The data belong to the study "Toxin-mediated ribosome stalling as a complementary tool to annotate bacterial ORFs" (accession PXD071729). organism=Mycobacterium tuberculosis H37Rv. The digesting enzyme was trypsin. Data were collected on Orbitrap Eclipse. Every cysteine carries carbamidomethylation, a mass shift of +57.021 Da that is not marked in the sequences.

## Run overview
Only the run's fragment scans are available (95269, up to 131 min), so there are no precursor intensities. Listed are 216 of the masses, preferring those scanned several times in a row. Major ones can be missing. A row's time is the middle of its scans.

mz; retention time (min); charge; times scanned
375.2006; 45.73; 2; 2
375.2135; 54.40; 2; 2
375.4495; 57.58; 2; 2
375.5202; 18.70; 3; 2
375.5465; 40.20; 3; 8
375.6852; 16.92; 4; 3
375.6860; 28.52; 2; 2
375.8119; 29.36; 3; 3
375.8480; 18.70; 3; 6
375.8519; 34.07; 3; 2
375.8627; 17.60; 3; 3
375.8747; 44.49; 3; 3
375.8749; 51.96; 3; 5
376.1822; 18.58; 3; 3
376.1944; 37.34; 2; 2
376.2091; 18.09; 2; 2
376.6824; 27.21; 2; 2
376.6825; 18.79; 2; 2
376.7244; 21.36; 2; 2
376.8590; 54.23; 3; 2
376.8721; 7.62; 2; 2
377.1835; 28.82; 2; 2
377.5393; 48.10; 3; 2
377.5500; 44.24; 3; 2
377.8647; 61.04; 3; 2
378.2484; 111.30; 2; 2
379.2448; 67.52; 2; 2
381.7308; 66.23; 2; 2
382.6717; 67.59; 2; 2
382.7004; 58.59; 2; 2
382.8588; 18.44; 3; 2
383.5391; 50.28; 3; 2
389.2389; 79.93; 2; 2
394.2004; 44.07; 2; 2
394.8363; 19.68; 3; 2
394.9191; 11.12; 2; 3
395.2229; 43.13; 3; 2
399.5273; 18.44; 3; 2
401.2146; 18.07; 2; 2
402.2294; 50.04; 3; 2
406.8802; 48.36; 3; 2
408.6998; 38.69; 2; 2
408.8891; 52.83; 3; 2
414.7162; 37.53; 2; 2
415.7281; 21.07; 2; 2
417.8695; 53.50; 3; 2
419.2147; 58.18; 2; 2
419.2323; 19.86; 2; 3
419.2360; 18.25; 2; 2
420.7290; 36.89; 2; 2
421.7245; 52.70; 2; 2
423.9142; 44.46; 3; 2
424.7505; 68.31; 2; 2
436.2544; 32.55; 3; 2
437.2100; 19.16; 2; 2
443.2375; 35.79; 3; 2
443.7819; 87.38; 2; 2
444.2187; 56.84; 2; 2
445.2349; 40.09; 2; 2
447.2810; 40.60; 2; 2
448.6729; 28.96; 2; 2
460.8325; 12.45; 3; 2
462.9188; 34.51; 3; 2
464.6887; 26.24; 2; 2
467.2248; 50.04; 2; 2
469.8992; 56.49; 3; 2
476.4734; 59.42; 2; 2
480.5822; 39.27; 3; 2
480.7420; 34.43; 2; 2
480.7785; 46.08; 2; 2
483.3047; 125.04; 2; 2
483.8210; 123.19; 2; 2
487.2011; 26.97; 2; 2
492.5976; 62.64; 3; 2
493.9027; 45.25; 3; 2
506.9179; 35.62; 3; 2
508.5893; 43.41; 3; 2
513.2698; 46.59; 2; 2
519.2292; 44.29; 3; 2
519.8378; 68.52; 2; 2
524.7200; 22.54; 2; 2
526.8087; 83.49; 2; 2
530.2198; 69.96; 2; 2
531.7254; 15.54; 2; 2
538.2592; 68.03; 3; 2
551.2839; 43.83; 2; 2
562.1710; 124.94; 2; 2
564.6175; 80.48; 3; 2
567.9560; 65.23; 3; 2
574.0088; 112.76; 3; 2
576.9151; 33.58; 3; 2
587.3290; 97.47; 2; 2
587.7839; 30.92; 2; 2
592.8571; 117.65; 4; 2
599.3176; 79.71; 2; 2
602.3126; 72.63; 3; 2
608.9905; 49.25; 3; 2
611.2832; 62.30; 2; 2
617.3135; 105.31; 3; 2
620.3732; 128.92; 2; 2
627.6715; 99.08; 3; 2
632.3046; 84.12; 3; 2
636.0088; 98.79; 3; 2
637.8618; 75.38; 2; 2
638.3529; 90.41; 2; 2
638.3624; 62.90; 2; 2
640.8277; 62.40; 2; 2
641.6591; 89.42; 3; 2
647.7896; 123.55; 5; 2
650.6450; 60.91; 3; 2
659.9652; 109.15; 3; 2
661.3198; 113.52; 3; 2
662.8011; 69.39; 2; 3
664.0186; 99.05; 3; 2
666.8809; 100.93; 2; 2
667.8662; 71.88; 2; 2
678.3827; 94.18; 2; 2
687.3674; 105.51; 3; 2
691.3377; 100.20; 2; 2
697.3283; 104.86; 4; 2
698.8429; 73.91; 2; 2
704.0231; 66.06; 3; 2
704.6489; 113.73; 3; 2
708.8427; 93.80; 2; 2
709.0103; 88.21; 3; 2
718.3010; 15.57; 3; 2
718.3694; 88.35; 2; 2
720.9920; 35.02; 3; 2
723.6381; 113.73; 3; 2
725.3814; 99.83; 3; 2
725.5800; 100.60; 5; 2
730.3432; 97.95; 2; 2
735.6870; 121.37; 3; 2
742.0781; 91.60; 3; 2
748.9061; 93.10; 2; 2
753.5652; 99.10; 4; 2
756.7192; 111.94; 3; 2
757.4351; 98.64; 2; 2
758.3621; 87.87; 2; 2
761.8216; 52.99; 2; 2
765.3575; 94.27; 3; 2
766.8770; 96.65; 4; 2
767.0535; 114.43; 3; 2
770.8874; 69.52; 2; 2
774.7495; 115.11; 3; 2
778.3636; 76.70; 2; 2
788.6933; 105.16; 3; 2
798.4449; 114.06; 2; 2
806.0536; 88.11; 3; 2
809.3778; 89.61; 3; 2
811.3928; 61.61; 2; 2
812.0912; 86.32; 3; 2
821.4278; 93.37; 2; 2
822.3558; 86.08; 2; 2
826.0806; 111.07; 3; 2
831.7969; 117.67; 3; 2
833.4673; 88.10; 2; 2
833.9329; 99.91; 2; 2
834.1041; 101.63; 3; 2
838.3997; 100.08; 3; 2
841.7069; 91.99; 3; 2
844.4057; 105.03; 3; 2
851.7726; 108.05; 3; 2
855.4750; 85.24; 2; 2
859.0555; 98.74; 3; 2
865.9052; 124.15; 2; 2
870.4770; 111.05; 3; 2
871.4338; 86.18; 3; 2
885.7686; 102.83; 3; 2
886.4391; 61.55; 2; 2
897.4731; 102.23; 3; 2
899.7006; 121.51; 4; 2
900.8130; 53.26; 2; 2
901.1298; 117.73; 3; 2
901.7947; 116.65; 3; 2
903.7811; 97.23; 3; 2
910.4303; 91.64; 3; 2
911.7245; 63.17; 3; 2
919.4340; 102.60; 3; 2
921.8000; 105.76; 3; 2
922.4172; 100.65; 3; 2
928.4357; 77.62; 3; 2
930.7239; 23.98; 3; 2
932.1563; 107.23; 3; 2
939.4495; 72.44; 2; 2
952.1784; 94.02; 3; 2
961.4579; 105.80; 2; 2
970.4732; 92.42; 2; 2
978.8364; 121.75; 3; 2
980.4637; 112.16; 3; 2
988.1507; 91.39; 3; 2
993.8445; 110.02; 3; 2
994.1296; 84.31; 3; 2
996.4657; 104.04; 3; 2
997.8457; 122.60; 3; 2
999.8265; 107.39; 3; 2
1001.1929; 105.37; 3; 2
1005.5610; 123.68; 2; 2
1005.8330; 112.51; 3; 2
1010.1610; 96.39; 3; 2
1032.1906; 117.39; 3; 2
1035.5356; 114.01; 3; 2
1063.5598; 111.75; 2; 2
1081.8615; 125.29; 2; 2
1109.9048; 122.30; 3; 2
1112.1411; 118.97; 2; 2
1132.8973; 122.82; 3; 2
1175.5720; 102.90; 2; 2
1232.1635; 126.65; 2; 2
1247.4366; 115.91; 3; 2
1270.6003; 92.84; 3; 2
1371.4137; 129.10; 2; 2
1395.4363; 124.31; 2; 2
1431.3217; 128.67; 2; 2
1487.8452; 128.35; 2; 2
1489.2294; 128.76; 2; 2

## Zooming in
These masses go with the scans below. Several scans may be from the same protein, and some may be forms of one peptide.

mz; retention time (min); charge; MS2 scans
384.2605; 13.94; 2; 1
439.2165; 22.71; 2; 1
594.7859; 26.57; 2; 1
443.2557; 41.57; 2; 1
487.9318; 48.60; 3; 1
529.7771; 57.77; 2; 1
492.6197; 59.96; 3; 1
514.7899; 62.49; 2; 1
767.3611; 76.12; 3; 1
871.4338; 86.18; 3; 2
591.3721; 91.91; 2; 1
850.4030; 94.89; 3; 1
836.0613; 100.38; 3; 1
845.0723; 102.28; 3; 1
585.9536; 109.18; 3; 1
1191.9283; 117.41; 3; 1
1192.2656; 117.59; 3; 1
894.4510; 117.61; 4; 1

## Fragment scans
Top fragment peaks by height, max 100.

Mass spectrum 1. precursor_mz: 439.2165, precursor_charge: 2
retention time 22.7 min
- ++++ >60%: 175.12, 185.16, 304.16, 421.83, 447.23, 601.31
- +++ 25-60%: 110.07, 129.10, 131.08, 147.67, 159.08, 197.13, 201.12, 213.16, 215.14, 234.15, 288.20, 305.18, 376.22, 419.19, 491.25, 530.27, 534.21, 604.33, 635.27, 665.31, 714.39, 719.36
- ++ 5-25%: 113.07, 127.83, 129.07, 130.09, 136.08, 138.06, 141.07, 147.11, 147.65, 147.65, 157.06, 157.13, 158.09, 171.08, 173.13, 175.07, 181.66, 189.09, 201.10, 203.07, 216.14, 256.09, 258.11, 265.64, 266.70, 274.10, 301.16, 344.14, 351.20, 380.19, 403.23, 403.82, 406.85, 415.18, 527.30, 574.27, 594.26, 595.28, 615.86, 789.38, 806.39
Peaks accounted for:
m/z 147.11: y1 +K
m/z 234.15: y2 +S
m/z 305.18: y3 +A
m/z 376.22: y4 +A
m/z 491.25: y5 +D
m/z 604.33: y6 +L
m/z 719.36: y7 +D
m/z 806.39: y8 +S
m/z 159.08: b2 +AS
m/z 274.10: b3 +D
m/z 129.10: y1-H2O
m/z 130.09: y1-NH3
m/z 216.14: y2-H2O
m/z 141.07: b2-H2O
m/z 256.09: b3-H2O
m/z 131.08: a2
m/z 258.11: int DAA
m/z 344.14: int DLD
m/z 415.18: int DLDA
Possible identities:
* ASDLDAASK (confidence 0.99)

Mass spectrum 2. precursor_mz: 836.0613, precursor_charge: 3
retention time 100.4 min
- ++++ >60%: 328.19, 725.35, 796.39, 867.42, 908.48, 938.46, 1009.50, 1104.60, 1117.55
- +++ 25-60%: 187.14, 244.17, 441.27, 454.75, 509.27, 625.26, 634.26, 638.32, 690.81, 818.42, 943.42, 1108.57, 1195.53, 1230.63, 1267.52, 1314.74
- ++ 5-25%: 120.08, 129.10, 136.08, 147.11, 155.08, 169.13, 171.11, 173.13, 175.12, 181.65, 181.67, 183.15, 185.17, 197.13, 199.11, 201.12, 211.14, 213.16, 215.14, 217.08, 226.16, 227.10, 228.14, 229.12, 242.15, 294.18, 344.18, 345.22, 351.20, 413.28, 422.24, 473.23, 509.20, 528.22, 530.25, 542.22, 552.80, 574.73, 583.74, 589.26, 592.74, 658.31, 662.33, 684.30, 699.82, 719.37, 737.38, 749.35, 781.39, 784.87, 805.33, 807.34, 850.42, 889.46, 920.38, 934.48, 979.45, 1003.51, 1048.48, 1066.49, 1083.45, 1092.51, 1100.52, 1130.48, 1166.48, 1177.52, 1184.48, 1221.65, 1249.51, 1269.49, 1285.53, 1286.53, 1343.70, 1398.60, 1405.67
Peaks accounted for:
m/z 147.11: y1 +K
m/z 294.18: y2 +F
m/z 351.20: y3 +G
m/z 422.24: y4 +A
m/z 509.27: y5 +S
m/z 638.32: y6 +E
m/z 725.35: y7 +S
m/z 796.39: y8 +A
m/z 867.42: y9 +A
m/z 938.46: y10 +A
m/z 1009.50: y11 +A
m/z 1108.57: y12 +V
m/z 1221.65: y13 +I
m/z 215.14: b2 +TL
m/z 344.18: b3 +E
m/z 473.23: b4 +E
m/z 530.25: b5 +G
m/z 658.31: b7 +GA
m/z 805.33: b8 +M[+15.9949]
m/z 920.38: b9 +D
m/z 1083.45: b10 +Y
m/z 1184.48: b11 +T
m/z 1285.53: b12 +T
m/z 1398.60: b13 +I
m/z 129.10: y1-H2O
m/z 197.13: b2-H2O
m/z 1166.48: b11-H2O
m/z 1267.52: b12-H2O
m/z 187.14: a2
m/z 242.15: int VAA
m/z 120.08: F immonium
m/z 136.08: Y immonium
m/z 1286.53: b12 M+1
Possible identities:
* TLEEGGAM[+15.9949]DYTTIVAAAASESAGFK (confidence 0.99)

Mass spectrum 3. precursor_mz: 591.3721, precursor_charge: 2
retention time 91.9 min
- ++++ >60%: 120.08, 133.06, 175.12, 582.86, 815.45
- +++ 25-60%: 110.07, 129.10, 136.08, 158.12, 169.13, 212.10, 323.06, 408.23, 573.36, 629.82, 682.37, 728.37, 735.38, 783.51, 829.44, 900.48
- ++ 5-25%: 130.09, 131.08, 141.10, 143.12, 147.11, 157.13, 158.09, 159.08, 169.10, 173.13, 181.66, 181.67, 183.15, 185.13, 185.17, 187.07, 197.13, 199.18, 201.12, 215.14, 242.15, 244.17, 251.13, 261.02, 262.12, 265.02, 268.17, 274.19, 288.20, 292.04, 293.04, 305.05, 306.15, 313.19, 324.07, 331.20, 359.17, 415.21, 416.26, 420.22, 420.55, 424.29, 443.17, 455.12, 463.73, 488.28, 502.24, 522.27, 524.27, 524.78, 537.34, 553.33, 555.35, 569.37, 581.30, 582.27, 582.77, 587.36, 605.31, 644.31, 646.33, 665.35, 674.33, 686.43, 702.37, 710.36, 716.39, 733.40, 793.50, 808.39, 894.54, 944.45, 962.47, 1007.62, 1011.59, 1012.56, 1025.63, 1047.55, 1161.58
Peaks accounted for:
m/z 175.12: y1 +R
m/z 288.20: y2 +L
m/z 783.51: y7
m/z 1025.63: y9 +IE
m/z 793.50: b7
m/z 894.54: b8 +T
m/z 1007.62: b9 +L
m/z 158.09: y1-NH3
m/z 582.86: precursor-NH3^2+
Possible identities:
* RIEPLLATLR (confidence 0.90)

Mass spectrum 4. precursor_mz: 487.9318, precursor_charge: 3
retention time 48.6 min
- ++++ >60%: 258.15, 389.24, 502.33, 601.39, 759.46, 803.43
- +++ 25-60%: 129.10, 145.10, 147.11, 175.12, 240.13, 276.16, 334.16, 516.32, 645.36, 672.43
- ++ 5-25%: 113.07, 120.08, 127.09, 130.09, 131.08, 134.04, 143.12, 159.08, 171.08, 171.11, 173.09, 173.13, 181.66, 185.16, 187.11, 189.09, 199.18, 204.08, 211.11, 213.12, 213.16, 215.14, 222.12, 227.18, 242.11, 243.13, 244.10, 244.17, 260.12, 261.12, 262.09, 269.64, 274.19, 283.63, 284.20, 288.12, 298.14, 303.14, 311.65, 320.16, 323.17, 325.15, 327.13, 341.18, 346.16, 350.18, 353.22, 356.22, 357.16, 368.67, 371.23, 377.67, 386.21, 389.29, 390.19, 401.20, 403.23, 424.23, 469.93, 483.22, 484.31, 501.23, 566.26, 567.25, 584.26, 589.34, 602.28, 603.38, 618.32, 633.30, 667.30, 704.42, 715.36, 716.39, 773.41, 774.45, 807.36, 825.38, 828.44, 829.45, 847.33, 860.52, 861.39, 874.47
Peaks accounted for:
m/z 147.11: y1 +K
m/z 276.16: y2 +E
m/z 389.24: y3 +L
m/z 502.33: y4 +L
m/z 601.39: y5 +V
m/z 672.43: y6 +A
m/z 759.46: y7 +S
m/z 860.52: y8 +T
m/z 258.15: b2 +EK
m/z 386.21: b3 +Q
m/z 501.23: b4 +D
m/z 602.28: b5 +T
m/z 861.39: b8 +TSA
m/z 129.10: y1-H2O
m/z 130.09: y1-NH3
m/z 371.23: y3-H2O
m/z 484.31: y4-H2O
m/z 240.13: b2-H2O
m/z 483.22: b4-H2O
m/z 242.11: b4-H2O^2+
m/z 584.26: b5-H2O
m/z 284.20: int AVL
m/z 356.22: int LLE
Possible identities:
* EKQDTTSAVLLEK (confidence 0.99)
Probably mixed in: TASAELLDR (2+), giving b2 173.09, y1 175.12, b3 260.12, y3 403.23, y4 516.32, y5 645.36, y6 716.39, y7 803.43

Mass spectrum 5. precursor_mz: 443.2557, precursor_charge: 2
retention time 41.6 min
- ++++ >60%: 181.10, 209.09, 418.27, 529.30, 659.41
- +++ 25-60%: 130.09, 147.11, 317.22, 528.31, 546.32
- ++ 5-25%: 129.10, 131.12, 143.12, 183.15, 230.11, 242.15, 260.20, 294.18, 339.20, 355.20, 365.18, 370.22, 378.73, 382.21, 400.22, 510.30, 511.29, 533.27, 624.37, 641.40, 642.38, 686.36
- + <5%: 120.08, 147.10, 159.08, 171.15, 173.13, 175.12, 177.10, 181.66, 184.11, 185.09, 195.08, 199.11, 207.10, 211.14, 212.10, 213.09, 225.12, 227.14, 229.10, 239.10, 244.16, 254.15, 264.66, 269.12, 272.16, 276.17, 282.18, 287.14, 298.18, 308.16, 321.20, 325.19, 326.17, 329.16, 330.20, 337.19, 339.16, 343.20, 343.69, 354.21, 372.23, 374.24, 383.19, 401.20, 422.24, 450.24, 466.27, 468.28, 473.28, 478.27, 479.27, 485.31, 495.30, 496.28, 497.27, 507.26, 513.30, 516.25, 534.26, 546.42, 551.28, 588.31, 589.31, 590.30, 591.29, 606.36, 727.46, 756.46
Peaks accounted for:
m/z 147.11: y1 +K
m/z 260.20: y2 +I
m/z 317.22: y3 +G
m/z 418.27: y4 +T
m/z 546.32: y5 +Q
m/z 659.41: y6 +L
m/z 330.20: y6^2+
m/z 756.46: y7 +P
m/z 378.73: y7^2+
m/z 129.10: y1-H2O
m/z 130.09: y1-NH3
m/z 528.31: y5-H2O
m/z 529.30: y5-NH3
m/z 264.66: y5-H2O^2+
m/z 641.40: y6-H2O
m/z 642.38: y6-NH3
m/z 321.20: y6-H2O^2+
m/z 370.22: y7-NH3^2+
m/z 209.09: b2-H2O
m/z 450.24: b4-H2O
m/z 551.28: b5-H2O
m/z 199.11: a2
m/z 159.08: int TG
m/z 183.15: int PL-CO
m/z 211.14: int PL
m/z 212.10: int QT-H2O
m/z 230.11: int QT
m/z 242.15: int LQ
m/z 254.15: int TGI-H2O
m/z 269.12: int QTG-H2O
m/z 272.16: int TGI
m/z 287.14: int QTG
m/z 325.19: int LQT-H2O
m/z 339.20: int PLQ
m/z 343.20: int LQT
m/z 400.22: int LQTG
m/z 497.27: int PLQTG
Possible identities:
* EPLQTGIK (confidence 0.99)

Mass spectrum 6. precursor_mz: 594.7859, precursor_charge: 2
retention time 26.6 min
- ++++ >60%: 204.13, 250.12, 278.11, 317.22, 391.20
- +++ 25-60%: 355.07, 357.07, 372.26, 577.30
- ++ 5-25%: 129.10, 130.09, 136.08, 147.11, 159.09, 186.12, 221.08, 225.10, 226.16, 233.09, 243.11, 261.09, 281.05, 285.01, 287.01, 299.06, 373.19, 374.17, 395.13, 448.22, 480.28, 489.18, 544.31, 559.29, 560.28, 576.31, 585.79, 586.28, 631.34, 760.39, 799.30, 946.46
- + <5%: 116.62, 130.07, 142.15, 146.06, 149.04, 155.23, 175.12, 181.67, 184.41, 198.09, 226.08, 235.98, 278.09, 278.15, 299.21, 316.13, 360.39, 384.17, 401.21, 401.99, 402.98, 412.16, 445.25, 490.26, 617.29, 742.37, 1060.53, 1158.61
Peaks accounted for:
m/z 147.11: y1 +K
m/z 372.26: y3 +PK
m/z 544.31: y5 +GD
m/z 631.34: y6 +S
m/z 760.39: y7 +E
m/z 946.46: y8 +W
m/z 243.11: b2 +QN
m/z 129.10: y1-H2O
m/z 130.09: y1-NH3
m/z 742.37: y7-H2O
m/z 225.10: b2-H2O
m/z 226.08: b2-NH3
m/z 412.16: b3-NH3
m/z 799.30: b7-H2O
m/z 585.79: precursor-H2O^2+
m/z 586.28: precursor-NH3^2+
m/z 159.09: W immonium
Possible identities:
* QNWESGDPKK (confidence 0.99)

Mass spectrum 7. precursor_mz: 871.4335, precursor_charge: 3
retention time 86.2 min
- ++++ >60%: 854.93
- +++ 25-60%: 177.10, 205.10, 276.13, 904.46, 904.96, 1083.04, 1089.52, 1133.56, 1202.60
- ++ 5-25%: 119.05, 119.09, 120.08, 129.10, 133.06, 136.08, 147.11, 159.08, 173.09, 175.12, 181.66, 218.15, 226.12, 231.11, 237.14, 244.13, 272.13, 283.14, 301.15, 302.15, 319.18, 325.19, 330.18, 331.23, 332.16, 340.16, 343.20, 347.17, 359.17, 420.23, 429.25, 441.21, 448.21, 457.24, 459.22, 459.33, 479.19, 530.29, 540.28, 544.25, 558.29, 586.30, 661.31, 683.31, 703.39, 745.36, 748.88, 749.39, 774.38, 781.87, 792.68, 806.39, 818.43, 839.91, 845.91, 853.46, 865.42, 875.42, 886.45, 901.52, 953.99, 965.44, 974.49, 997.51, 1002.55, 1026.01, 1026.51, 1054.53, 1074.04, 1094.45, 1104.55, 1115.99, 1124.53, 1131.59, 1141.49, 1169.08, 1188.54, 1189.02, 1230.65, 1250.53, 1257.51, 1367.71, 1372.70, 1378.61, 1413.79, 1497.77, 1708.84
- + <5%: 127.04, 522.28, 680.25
Peaks accounted for:
m/z 147.11: y1 +K
m/z 218.15: y2 +A
m/z 331.23: y3 +L
m/z 459.33: y4 +K
m/z 703.39: y6 +ED
m/z 818.43: y7 +D
m/z 1002.55: y9 +AL
m/z 1131.59: y10 +E
m/z 1230.65: y11 +V
m/z 1367.71: y12 +H
m/z 748.88: y13^2+ +E
m/z 806.39: y14^2+ +D
m/z 1708.84: y15 +P
m/z 854.93: y15^2+
m/z 953.99: y17^2+ +VV
m/z 997.51: y18^2+ +S
m/z 1026.01: y19^2+ +G
m/z 1054.53: y20^2+ +G
m/z 1083.04: y21^2+ +G
m/z 1133.56: y22^2+ +T
m/z 1169.08: y23^2+ +A
m/z 205.10: b2 +GF
m/z 276.13: b3 +A
m/z 347.17: b4 +A
m/z 448.21: b5 +T
m/z 904.46: b11
m/z 129.10: y1-H2O
m/z 343.20: y6-H2O^2+
m/z 845.91: y15-H2O^2+
m/z 1074.04: y21-H2O^2+
m/z 544.25: b7-H2O
m/z 886.45: b11-H2O
m/z 177.10: a2
m/z 319.18: a4
m/z 865.42: precursor-H2O^3+
m/z 159.08: int TG
m/z 173.09: int AT
m/z 237.14: int HV
m/z 244.13: int DK
m/z 301.15: int AATG
m/z 479.19: int PDEH
m/z 120.08: F immonium
m/z 1026.51: y19^2+ M+1
Possible identities:
* GFAATGGGSVVPDEHVEALDEDKLAK (confidence 0.99)

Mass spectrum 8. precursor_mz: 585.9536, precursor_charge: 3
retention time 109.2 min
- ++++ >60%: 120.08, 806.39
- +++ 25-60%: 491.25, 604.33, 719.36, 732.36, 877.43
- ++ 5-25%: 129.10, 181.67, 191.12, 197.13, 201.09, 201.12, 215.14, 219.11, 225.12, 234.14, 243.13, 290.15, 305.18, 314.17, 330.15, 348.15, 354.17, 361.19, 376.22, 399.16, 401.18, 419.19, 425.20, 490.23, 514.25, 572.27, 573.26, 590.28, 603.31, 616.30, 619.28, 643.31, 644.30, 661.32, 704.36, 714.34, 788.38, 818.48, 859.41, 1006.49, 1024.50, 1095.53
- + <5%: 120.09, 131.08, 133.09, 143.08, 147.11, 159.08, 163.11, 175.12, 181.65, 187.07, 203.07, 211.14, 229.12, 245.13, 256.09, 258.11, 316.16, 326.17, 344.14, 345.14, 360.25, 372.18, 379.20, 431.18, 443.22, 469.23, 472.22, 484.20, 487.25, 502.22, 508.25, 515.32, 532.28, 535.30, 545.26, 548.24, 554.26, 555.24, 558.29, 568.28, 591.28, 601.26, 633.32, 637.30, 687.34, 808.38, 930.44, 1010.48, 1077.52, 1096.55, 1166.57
Compared with scan 1, this peptide measures about 878.42 Da heavier. The peaks in common include scan 1's y1, y2, y3, y4, y5, y6, y7 and y8.
Peaks accounted for:
m/z 147.11: y1 +K
m/z 234.14: y2 +S
m/z 305.18: y3 +A
m/z 376.22: y4 +A
m/z 491.25: y5 +D
m/z 604.33: y6 +L
m/z 719.36: y7 +D
m/z 806.39: y8 +S
m/z 877.43: y9 +A
m/z 1024.50: y10 +F
m/z 1095.53: y11 +A
m/z 1166.57: y12 +A
m/z 243.13: b2 +EL
m/z 372.18: b3 +E
m/z 443.22: b4 +A
m/z 590.28: b5 +F
m/z 661.32: b6 +A
m/z 732.36: b7 +A
m/z 129.10: y1-H2O
m/z 788.38: y8-H2O
m/z 859.41: y9-H2O
m/z 1006.49: y10-H2O
m/z 1077.52: y11-H2O
m/z 225.12: b2-H2O
m/z 354.17: b3-H2O
m/z 425.20: b4-H2O
m/z 572.27: b5-H2O
m/z 643.31: b6-H2O
m/z 714.34: b7-H2O
m/z 215.14: a2
m/z 633.32: a6
m/z 704.36: a7
m/z 131.08: int AS-CO
m/z 143.08: int AA
m/z 159.08: int AS
m/z 187.07: int DA
m/z 191.12: int AF-CO
m/z 201.09: int EA
m/z 201.12: int DL-CO
m/z 203.07: int SD
m/z 219.11: int AF
m/z 229.12: int DL
m/z 258.11: int DAA
m/z 290.15: int AFA
m/z 314.17: int LEA
m/z 330.15: int EAF-H2O
m/z 344.14: int DLD
m/z 345.14: int DAAS
m/z 348.15: int EAF
m/z 361.19: int AFAA
m/z 419.19: int EAFA
m/z 431.18: int SDLD
m/z 120.08: F immonium
Possible identities:
* ELEAFAAFASDLDAASK (confidence 0.99)

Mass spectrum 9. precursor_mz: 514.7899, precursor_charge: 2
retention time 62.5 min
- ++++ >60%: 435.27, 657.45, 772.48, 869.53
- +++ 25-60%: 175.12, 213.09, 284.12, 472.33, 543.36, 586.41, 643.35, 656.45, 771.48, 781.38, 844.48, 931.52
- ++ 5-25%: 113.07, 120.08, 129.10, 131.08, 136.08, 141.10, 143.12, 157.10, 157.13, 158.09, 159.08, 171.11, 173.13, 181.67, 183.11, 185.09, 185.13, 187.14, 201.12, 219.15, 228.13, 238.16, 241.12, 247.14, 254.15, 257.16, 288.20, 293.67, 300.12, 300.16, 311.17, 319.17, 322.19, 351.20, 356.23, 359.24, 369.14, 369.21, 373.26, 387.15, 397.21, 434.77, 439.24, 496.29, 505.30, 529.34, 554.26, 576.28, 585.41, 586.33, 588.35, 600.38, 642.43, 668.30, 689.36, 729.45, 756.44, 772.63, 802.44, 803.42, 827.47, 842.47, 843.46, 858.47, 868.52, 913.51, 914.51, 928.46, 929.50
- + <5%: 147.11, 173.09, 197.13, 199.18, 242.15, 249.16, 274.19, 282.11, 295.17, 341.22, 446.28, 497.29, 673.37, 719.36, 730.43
Peaks accounted for:
m/z 175.12: y1 +R
m/z 288.20: y2 +L
m/z 359.24: y3 +A
m/z 472.33: y4 +I
m/z 543.36: y5 +A
m/z 642.43: y6 +V
m/z 729.45: y7 +S
m/z 844.48: y8 +D
m/z 931.52: y9 +S
m/z 185.09: b2 +PS
m/z 300.12: b3 +D
m/z 387.15: b4 +S
m/z 158.09: y1-NH3
m/z 356.23: y7-H2O^2+
m/z 827.47: y8-NH3
m/z 913.51: y9-H2O
m/z 914.51: y9-NH3
m/z 282.11: b3-H2O
m/z 369.14: b4-H2O
m/z 157.10: a2
Possible identities:
* PSDSVAIALR (confidence 0.99)

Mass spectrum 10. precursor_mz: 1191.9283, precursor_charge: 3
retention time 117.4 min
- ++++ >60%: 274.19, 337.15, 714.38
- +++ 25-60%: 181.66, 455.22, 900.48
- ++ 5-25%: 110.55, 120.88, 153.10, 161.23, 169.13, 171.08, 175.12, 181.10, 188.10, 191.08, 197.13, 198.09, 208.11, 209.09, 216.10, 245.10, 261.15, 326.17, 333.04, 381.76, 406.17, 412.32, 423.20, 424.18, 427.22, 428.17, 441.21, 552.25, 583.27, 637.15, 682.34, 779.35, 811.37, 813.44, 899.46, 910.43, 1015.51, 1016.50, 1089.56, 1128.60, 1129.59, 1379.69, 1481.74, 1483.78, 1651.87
Peaks accounted for:
m/z 175.12: y1 +R
m/z 274.19: y2 +V
m/z 714.38: y6
m/z 813.44: y7 +V
m/z 900.48: y8 +S
m/z 1015.51: y9 +D
m/z 1128.60: y10 +L
m/z 1379.69: y13 +GGH
m/z 899.46: y17^2+
m/z 209.09: b2 +[-17.0265]-QP
m/z 337.15: b3 +Q
m/z 424.18: b4 +S
m/z 552.25: b5 +Q
m/z 191.08: b2-H2O
m/z 406.17: b4-H2O
m/z 181.10: a2
m/z 169.13: int PV-CO
m/z 188.10: int QS-CO
m/z 197.13: int PV
m/z 198.09: int QS-H2O
m/z 216.10: int QS
m/z 245.10: int PM[+15.9949]
m/z 326.17: int PVE
m/z 423.20: int GHLD
m/z 441.21: int PQSQ
m/z 455.22: int PVEE
m/z 583.27: int PVEEQ
m/z 682.34: int PVEEQV
Possible identities:
* [-17.0265]-QPQSQPM[+15.9949]PVEEQVVSIFLGTGGHLDSVPVEDVR (confidence 0.90)

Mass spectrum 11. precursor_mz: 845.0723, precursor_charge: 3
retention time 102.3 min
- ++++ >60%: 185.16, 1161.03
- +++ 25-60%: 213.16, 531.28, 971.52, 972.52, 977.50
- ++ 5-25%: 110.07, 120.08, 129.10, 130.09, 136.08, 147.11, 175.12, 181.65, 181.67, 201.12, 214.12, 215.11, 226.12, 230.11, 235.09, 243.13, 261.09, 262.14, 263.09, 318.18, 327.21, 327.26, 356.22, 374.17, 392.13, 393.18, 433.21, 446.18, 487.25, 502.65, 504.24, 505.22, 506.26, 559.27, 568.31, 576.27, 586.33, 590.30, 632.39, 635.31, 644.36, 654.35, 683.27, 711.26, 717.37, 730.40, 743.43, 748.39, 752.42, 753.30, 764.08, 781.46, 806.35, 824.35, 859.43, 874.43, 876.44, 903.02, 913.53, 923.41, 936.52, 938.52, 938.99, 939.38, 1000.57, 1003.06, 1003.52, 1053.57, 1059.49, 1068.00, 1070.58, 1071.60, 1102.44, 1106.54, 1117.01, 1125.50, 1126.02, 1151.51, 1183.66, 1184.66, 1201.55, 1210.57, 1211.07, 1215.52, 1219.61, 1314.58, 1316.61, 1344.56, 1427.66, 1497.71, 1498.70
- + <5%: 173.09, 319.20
Peaks accounted for:
m/z 147.11: y1 +K
m/z 262.14: y2 +D
m/z 393.18: y3 +M
m/z 506.26: y4 +L
m/z 635.31: y5 +E
m/z 748.39: y6 +L
m/z 876.44: y7 +Q
m/z 977.50: y8 +T
m/z 1106.54: y9 +E
m/z 1219.61: y10 +L
m/z 1497.71: y12 +DY
m/z 874.43: y14^2+ +HI
m/z 1068.00: y17^2+ +EEE
m/z 1125.50: y18^2+ +D
m/z 1161.03: y19^2+ +A
m/z 1210.57: y20^2+ +V
m/z 213.16: b2 +IV
m/z 923.41: b8
m/z 1151.51: b10 +ID
m/z 576.27: b10^2+
m/z 1314.58: b11 +Y
m/z 1427.66: b12 +L
m/z 129.10: y1-H2O
m/z 130.09: y1-NH3
m/z 859.43: y7-NH3
m/z 1059.49: y17-NH3^2+
m/z 1117.01: y18-NH3^2+
m/z 1201.55: y20-H2O^2+
m/z 185.16: a2
m/z 356.22: int LEL
m/z 374.17: int ELM
m/z 110.07: H immonium
m/z 136.08: Y immonium
m/z 1211.07: y20^2+ M+1
Possible identities:
* IVADEEEHIDYLETQLELMDK (confidence 0.99)
Probably mixed in: VNIKPLEDKILVQANEAETTTASGLVIPDTAK (4+), giving b2 214.12, y3 319.20, b3 327.21, y5 531.28, y6 644.36, y7 743.43, y9 913.53, y10 1000.57

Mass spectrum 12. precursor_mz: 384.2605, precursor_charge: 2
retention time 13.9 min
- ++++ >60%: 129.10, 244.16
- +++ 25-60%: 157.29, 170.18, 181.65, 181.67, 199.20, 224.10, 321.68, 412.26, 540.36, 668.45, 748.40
Peaks accounted for:
m/z 244.16: y2 +PK
m/z 412.26: y4 +PA
m/z 540.36: y5 +K
m/z 668.45: y6 +K
m/z 129.10: y1-H2O
Possible identities:
* VKKPAPK (confidence 0.99)

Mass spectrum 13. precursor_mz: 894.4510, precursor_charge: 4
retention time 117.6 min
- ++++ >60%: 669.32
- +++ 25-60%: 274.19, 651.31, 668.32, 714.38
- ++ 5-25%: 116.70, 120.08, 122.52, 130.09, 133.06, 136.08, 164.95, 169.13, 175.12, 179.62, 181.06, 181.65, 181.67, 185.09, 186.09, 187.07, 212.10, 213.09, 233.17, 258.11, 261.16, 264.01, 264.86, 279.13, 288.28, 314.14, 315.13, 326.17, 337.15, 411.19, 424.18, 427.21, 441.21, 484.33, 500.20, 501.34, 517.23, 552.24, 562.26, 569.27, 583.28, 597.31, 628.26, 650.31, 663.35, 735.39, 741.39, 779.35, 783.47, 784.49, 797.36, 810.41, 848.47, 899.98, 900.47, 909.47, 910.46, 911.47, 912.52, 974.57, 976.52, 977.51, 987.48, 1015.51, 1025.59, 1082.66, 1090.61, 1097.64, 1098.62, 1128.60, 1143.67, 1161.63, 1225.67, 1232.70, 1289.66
Relative to scan 10, this peptide measures about 1.01 Da heavier. Shared peaks include scan 10's y1, y2, y6, y8, y9 and y10.
Peaks accounted for:
m/z 175.12: y1 +R
m/z 274.19: y2 +V
m/z 714.38: y6
m/z 900.47: y8 +SV
m/z 1015.51: y9 +D
m/z 1128.60: y10 +L
m/z 441.21: b4
m/z 569.27: b5 +Q
m/z 797.36: b7 +PM
m/z 337.15: b3-NH3
m/z 424.18: b4-NH3
m/z 552.24: b5-NH3
m/z 779.35: b7-H2O
m/z 326.17: int PVE
m/z 583.28: int PVEEQ
m/z 120.08: F immonium
Possible identities:
* QPQSQPMPVEEQVVSIFLGTGGHLDSVPVEDVR (confidence 0.90)

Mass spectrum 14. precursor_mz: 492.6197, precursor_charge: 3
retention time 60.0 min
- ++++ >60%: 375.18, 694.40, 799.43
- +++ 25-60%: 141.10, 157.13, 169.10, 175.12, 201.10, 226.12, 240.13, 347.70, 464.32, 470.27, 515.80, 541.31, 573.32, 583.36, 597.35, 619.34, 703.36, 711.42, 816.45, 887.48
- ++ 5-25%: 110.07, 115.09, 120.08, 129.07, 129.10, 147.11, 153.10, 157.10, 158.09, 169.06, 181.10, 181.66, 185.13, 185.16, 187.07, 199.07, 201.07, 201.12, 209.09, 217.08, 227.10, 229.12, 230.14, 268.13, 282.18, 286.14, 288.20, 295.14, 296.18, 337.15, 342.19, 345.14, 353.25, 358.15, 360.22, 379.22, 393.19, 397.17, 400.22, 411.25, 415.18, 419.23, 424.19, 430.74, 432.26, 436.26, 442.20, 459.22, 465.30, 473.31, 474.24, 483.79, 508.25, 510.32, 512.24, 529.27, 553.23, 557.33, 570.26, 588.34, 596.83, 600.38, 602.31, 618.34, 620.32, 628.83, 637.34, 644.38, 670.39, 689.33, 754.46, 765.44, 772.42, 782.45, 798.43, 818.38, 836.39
Peaks accounted for:
m/z 175.12: y1 +R
m/z 411.25: y3 +VH
m/z 510.32: y4 +V
m/z 597.35: y5 +S
m/z 694.40: y6 +P
m/z 347.70: y6^2+
m/z 765.44: y7 +A
m/z 470.27: b4
m/z 583.36: b5 +L
m/z 711.42: b6 +Q
m/z 782.45: b7 +A
m/z 158.09: y1-NH3
m/z 754.46: a7
m/z 110.07: H immonium
Possible identities:
* RALELQAPSVVHR (confidence 0.99)

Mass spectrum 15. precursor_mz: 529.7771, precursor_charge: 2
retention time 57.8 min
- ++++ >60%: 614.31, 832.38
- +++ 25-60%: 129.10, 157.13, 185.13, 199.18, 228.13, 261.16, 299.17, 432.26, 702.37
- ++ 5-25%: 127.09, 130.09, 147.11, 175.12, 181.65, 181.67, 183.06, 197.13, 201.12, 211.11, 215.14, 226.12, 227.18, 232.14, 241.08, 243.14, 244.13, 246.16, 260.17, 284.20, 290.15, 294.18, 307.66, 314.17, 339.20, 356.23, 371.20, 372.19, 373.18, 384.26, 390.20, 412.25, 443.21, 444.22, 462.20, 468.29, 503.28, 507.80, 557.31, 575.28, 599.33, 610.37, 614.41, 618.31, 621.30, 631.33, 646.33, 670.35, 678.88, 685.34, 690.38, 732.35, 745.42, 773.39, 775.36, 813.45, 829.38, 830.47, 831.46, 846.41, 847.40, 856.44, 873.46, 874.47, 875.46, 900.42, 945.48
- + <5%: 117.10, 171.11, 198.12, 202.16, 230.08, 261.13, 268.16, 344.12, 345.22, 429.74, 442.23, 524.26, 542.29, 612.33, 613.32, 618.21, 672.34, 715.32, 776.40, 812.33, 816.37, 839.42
Peaks accounted for:
m/z 175.12: y1 +R
m/z 290.15: y2 +D
m/z 462.20: y4 +GD
m/z 575.28: y5 +L
m/z 775.36: y7 +EA
m/z 832.38: y8 +G
m/z 945.48: y9 +L
m/z 227.18: b2 +IL
m/z 284.20: b3 +G
m/z 199.18: a2
Possible identities:
* ILGEALGDDR (confidence 0.99)
Probably mixed in: VQALEEANNDLENK (3+), giving y1 147.11, b2 228.13, y2 261.16, b3 299.17, y3 390.20, b4 412.25, y4 503.28, y5 618.31, b6 670.35, y6 732.35

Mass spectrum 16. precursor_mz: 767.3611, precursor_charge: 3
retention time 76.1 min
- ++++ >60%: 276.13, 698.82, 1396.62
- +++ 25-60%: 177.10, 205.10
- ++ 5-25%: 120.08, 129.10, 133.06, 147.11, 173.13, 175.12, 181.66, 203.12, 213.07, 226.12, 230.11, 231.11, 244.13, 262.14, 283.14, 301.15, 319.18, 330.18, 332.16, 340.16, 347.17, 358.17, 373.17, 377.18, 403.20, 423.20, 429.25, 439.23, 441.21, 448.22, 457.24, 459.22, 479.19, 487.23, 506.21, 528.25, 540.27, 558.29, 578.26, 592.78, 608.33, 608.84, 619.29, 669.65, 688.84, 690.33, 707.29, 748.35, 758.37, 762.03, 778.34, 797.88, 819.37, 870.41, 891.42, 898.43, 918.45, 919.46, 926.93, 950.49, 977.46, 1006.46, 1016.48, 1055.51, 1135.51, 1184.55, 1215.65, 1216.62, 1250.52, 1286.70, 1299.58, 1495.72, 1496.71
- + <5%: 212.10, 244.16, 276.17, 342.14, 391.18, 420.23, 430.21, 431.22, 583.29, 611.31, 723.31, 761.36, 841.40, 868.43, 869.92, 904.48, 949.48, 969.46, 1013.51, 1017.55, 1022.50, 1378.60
Relative to scan 7, the neutral mass is about 312.22 Da lighter. Recurring here: that scan's b2, b3, b4, b5 and y1. Moved by the same mass: scan 7's y6 to 391.18 (y3 here), y7 to 506.21 (y4 here), y9 to 690.33 (y6 here), y10 to 819.37 (y7 here), y11 to 918.45 (y8 here).
Peaks accounted for:
m/z 147.11: y1 +K
m/z 262.14: y2 +D
m/z 391.18: y3 +E
m/z 506.21: y4 +D
m/z 690.33: y6 +AL
m/z 819.37: y7 +E
m/z 918.45: y8 +V
m/z 1055.51: y9 +H
m/z 528.25: y9^2+
m/z 1184.55: y10 +E
m/z 592.78: y10^2+
m/z 1299.58: y11 +D
m/z 1396.62: y12 +P
m/z 698.82: y12^2+
m/z 748.35: y13^2+ +V
m/z 797.88: y14^2+ +V
m/z 869.92: y16^2+ +GS
m/z 898.43: y17^2+ +G
m/z 926.93: y18^2+ +G
m/z 977.46: y19^2+ +T
m/z 205.10: b2 +GF
m/z 276.13: b3 +A
m/z 347.17: b4 +A
m/z 448.22: b5 +T
m/z 619.29: b8 +GGG
m/z 841.40: b18^2+
m/z 129.10: y1-H2O
m/z 244.13: y2-H2O
m/z 373.17: y3-H2O
m/z 1378.60: y12-H2O
m/z 430.21: b5-H2O
m/z 487.23: b6-H2O
m/z 177.10: a2
m/z 319.18: a4
m/z 761.36: precursor-H2O^3+
m/z 212.10: int ATG-H2O
m/z 230.11: int ATG
m/z 301.15: int AATG
m/z 479.19: int PDEH
m/z 578.26: int PDEHV
m/z 120.08: F immonium
Possible identities:
* GFAATGGGSVVPDEHVEALDEDK (confidence 0.99)

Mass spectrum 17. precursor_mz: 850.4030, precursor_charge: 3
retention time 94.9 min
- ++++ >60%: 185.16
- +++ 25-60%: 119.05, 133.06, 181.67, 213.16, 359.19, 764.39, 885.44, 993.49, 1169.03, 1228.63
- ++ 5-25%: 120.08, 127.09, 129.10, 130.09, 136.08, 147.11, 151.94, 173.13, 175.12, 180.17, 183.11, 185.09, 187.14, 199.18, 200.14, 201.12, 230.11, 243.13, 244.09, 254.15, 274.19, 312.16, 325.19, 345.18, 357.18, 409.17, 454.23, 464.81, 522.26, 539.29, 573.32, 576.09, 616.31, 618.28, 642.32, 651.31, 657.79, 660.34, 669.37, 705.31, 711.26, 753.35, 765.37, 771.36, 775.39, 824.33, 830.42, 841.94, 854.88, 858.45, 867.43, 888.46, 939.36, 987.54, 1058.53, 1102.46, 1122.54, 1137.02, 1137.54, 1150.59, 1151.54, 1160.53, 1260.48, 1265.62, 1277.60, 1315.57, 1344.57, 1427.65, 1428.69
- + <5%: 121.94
Relative to scan 11, this peptide measures about 15.99 Da heavier. The peaks in common include scan 11's b2, b12 and y1. Moved by the same mass: scan 11's y3 to 409.17, y4 to 522.26, y5 to 651.31, y6 to 764.39, y8 to 993.49.
Peaks accounted for:
m/z 147.11: y1 +K
m/z 409.17: y3 +M[+15.9949]D
m/z 522.26: y4 +L
m/z 651.31: y5 +E
m/z 764.39: y6 +L
m/z 993.49: y8 +TQ
m/z 1122.54: y9 +E
m/z 1169.03: y19^2+
m/z 213.16: b2 +IV
m/z 657.79: b11^2+
m/z 1427.65: b12 +L
m/z 129.10: y1-H2O
m/z 130.09: y1-NH3
m/z 345.18: y3-CH4SO
m/z 1137.02: y19-CH4SO^2+
m/z 1160.53: y19-NH3^2+
m/z 185.16: a2
m/z 136.08: Y immonium
Possible identities:
* IVADEEEHIDYLETQLELM[+15.9949]DK (confidence 0.99)
Probably mixed in: ISAYDYVLDSTIPDK (2+), giving b2 201.12, y3 359.19, y7 775.39, y9 987.54, y12 1428.69

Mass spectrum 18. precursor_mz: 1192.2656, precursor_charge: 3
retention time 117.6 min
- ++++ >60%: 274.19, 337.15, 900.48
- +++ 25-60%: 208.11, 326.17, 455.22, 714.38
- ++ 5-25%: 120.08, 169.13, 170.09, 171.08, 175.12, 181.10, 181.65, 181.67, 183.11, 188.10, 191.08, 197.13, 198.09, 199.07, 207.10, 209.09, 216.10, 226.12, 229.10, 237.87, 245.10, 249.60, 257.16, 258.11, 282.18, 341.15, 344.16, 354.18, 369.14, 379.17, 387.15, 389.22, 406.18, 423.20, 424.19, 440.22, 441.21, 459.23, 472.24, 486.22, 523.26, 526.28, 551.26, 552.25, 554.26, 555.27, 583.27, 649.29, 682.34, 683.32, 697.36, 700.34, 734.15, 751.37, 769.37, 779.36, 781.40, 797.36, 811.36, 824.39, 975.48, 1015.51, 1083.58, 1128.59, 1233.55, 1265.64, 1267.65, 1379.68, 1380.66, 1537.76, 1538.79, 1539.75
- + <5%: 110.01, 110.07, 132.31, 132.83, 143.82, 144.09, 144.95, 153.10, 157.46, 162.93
Same neutral mass as scan 13, at another charge and at about the same time. Shared peaks include that scan's b4, b7, y1, y2, y6, y8, y9 and y10.
Peaks accounted for:
m/z 175.12: y1 +R
m/z 274.19: y2 +V
m/z 389.22: y3 +D
m/z 714.38: y6 +PVE
m/z 900.48: y8 +SV
m/z 1015.51: y9 +D
m/z 1128.59: y10 +L
m/z 1265.64: y11 +H
m/z 1379.68: y13 +GG
m/z 1537.76: y15 +GT
m/z 769.37: y15^2+
m/z 226.12: b2 +QP
m/z 354.18: b3 +Q
m/z 441.21: b4 +S
m/z 797.36: b7 +QPM
m/z 257.16: y2-NH3
m/z 697.36: y6-NH3
m/z 208.11: b2-H2O
m/z 209.09: b2-NH3
m/z 337.15: b3-NH3
m/z 423.20: b4-H2O
m/z 424.19: b4-NH3
m/z 551.26: b5-H2O
m/z 649.29: b6-NH3
m/z 779.36: b7-H2O
m/z 975.48: b9-H2O
m/z 1233.55: b11-H2O
m/z 169.13: int PV-CO
m/z 188.10: int QS-CO
m/z 197.13: int PV
m/z 198.09: int QS-H2O
m/z 216.10: int QS
m/z 229.10: int PM
m/z 258.11: int EQ
m/z 326.17: int PVE
m/z 344.16: int QSQ
m/z 369.14: int EEQ-H2O
m/z 387.15: int EEQ
m/z 455.22: int PVEE
m/z 486.22: int VEEQ
m/z 554.26: int PMPVE
m/z 583.27: int PVEEQ
m/z 682.34: int PVEEQV
m/z 110.07: H immonium
m/z 120.08: F immonium
Possible identities:
* QPQSQPMPVEEQVVSIFLGTGGHLDSVPVEDVR (confidence 0.90)

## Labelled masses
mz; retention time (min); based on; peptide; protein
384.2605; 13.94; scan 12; VKKPAPK; atpA
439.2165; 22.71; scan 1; ASDLDAASK; atpA
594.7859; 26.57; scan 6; QNWESGDPKK; atpA
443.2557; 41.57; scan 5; EPLQTGIK; atpA
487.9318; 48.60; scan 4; EKQDTTSAVLLEK; bfr
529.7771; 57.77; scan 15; ILGEALGDDR; Rv2298
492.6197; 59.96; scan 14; RALELQAPSVVHR; atpA
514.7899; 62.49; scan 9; PSDSVAIALR; Rv1829
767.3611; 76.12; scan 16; GFAATGGGSVVPDEHVEALDEDK; atpA
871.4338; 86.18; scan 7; GFAATGGGSVVPDEHVEALDEDKLAK; atpA
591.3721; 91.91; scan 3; RIEPLLATLR; Rv2298
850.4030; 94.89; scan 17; IVADEEEHIDYLETQLELM[+15.9949]DK; bfr
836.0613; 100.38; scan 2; TLEEGGAM[+15.9949]DYTTIVAAAASESAGFK; atpA
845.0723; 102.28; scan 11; IVADEEEHIDYLETQLELMDK; bfr
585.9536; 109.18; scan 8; ELEAFAAFASDLDAASK; atpA
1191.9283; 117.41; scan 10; [-17.0265]-QPQSQPM[+15.9949]PVEEQVVSIFLGTGGHLDSVPVEDVR; atpA
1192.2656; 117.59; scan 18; QPQSQPMPVEEQVVSIFLGTGGHLDSVPVEDVR; atpA
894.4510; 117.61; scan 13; QPQSQPMPVEEQVVSIFLGTGGHLDSVPVEDVR; atpA

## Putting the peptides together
- Scans 1, 2, 5, 6, 7, 8, 10, 12, 13, 14, 16 and 18: 10 peptides of ATP synthase subunit alpha (atpA, P9WPU7). These scans cover residues 130-142, 147-154, 191-200, 222-246, 402-418, 433-465, 510-535 and 540-546 of its 549 residues.
- Scans 3 and 15: 2 peptides of Uncharacterized oxidoreductase Rv2298 (Rv2298, P9WQA7). These scans cover residues 67-76 and 232-241 of its 323 residues.
- Scans 4, 11 and 17: 2 peptides of Bacterioferritin BfrA (bfr, P9WPQ9). These scans cover residues 110-143 of its 159 residues.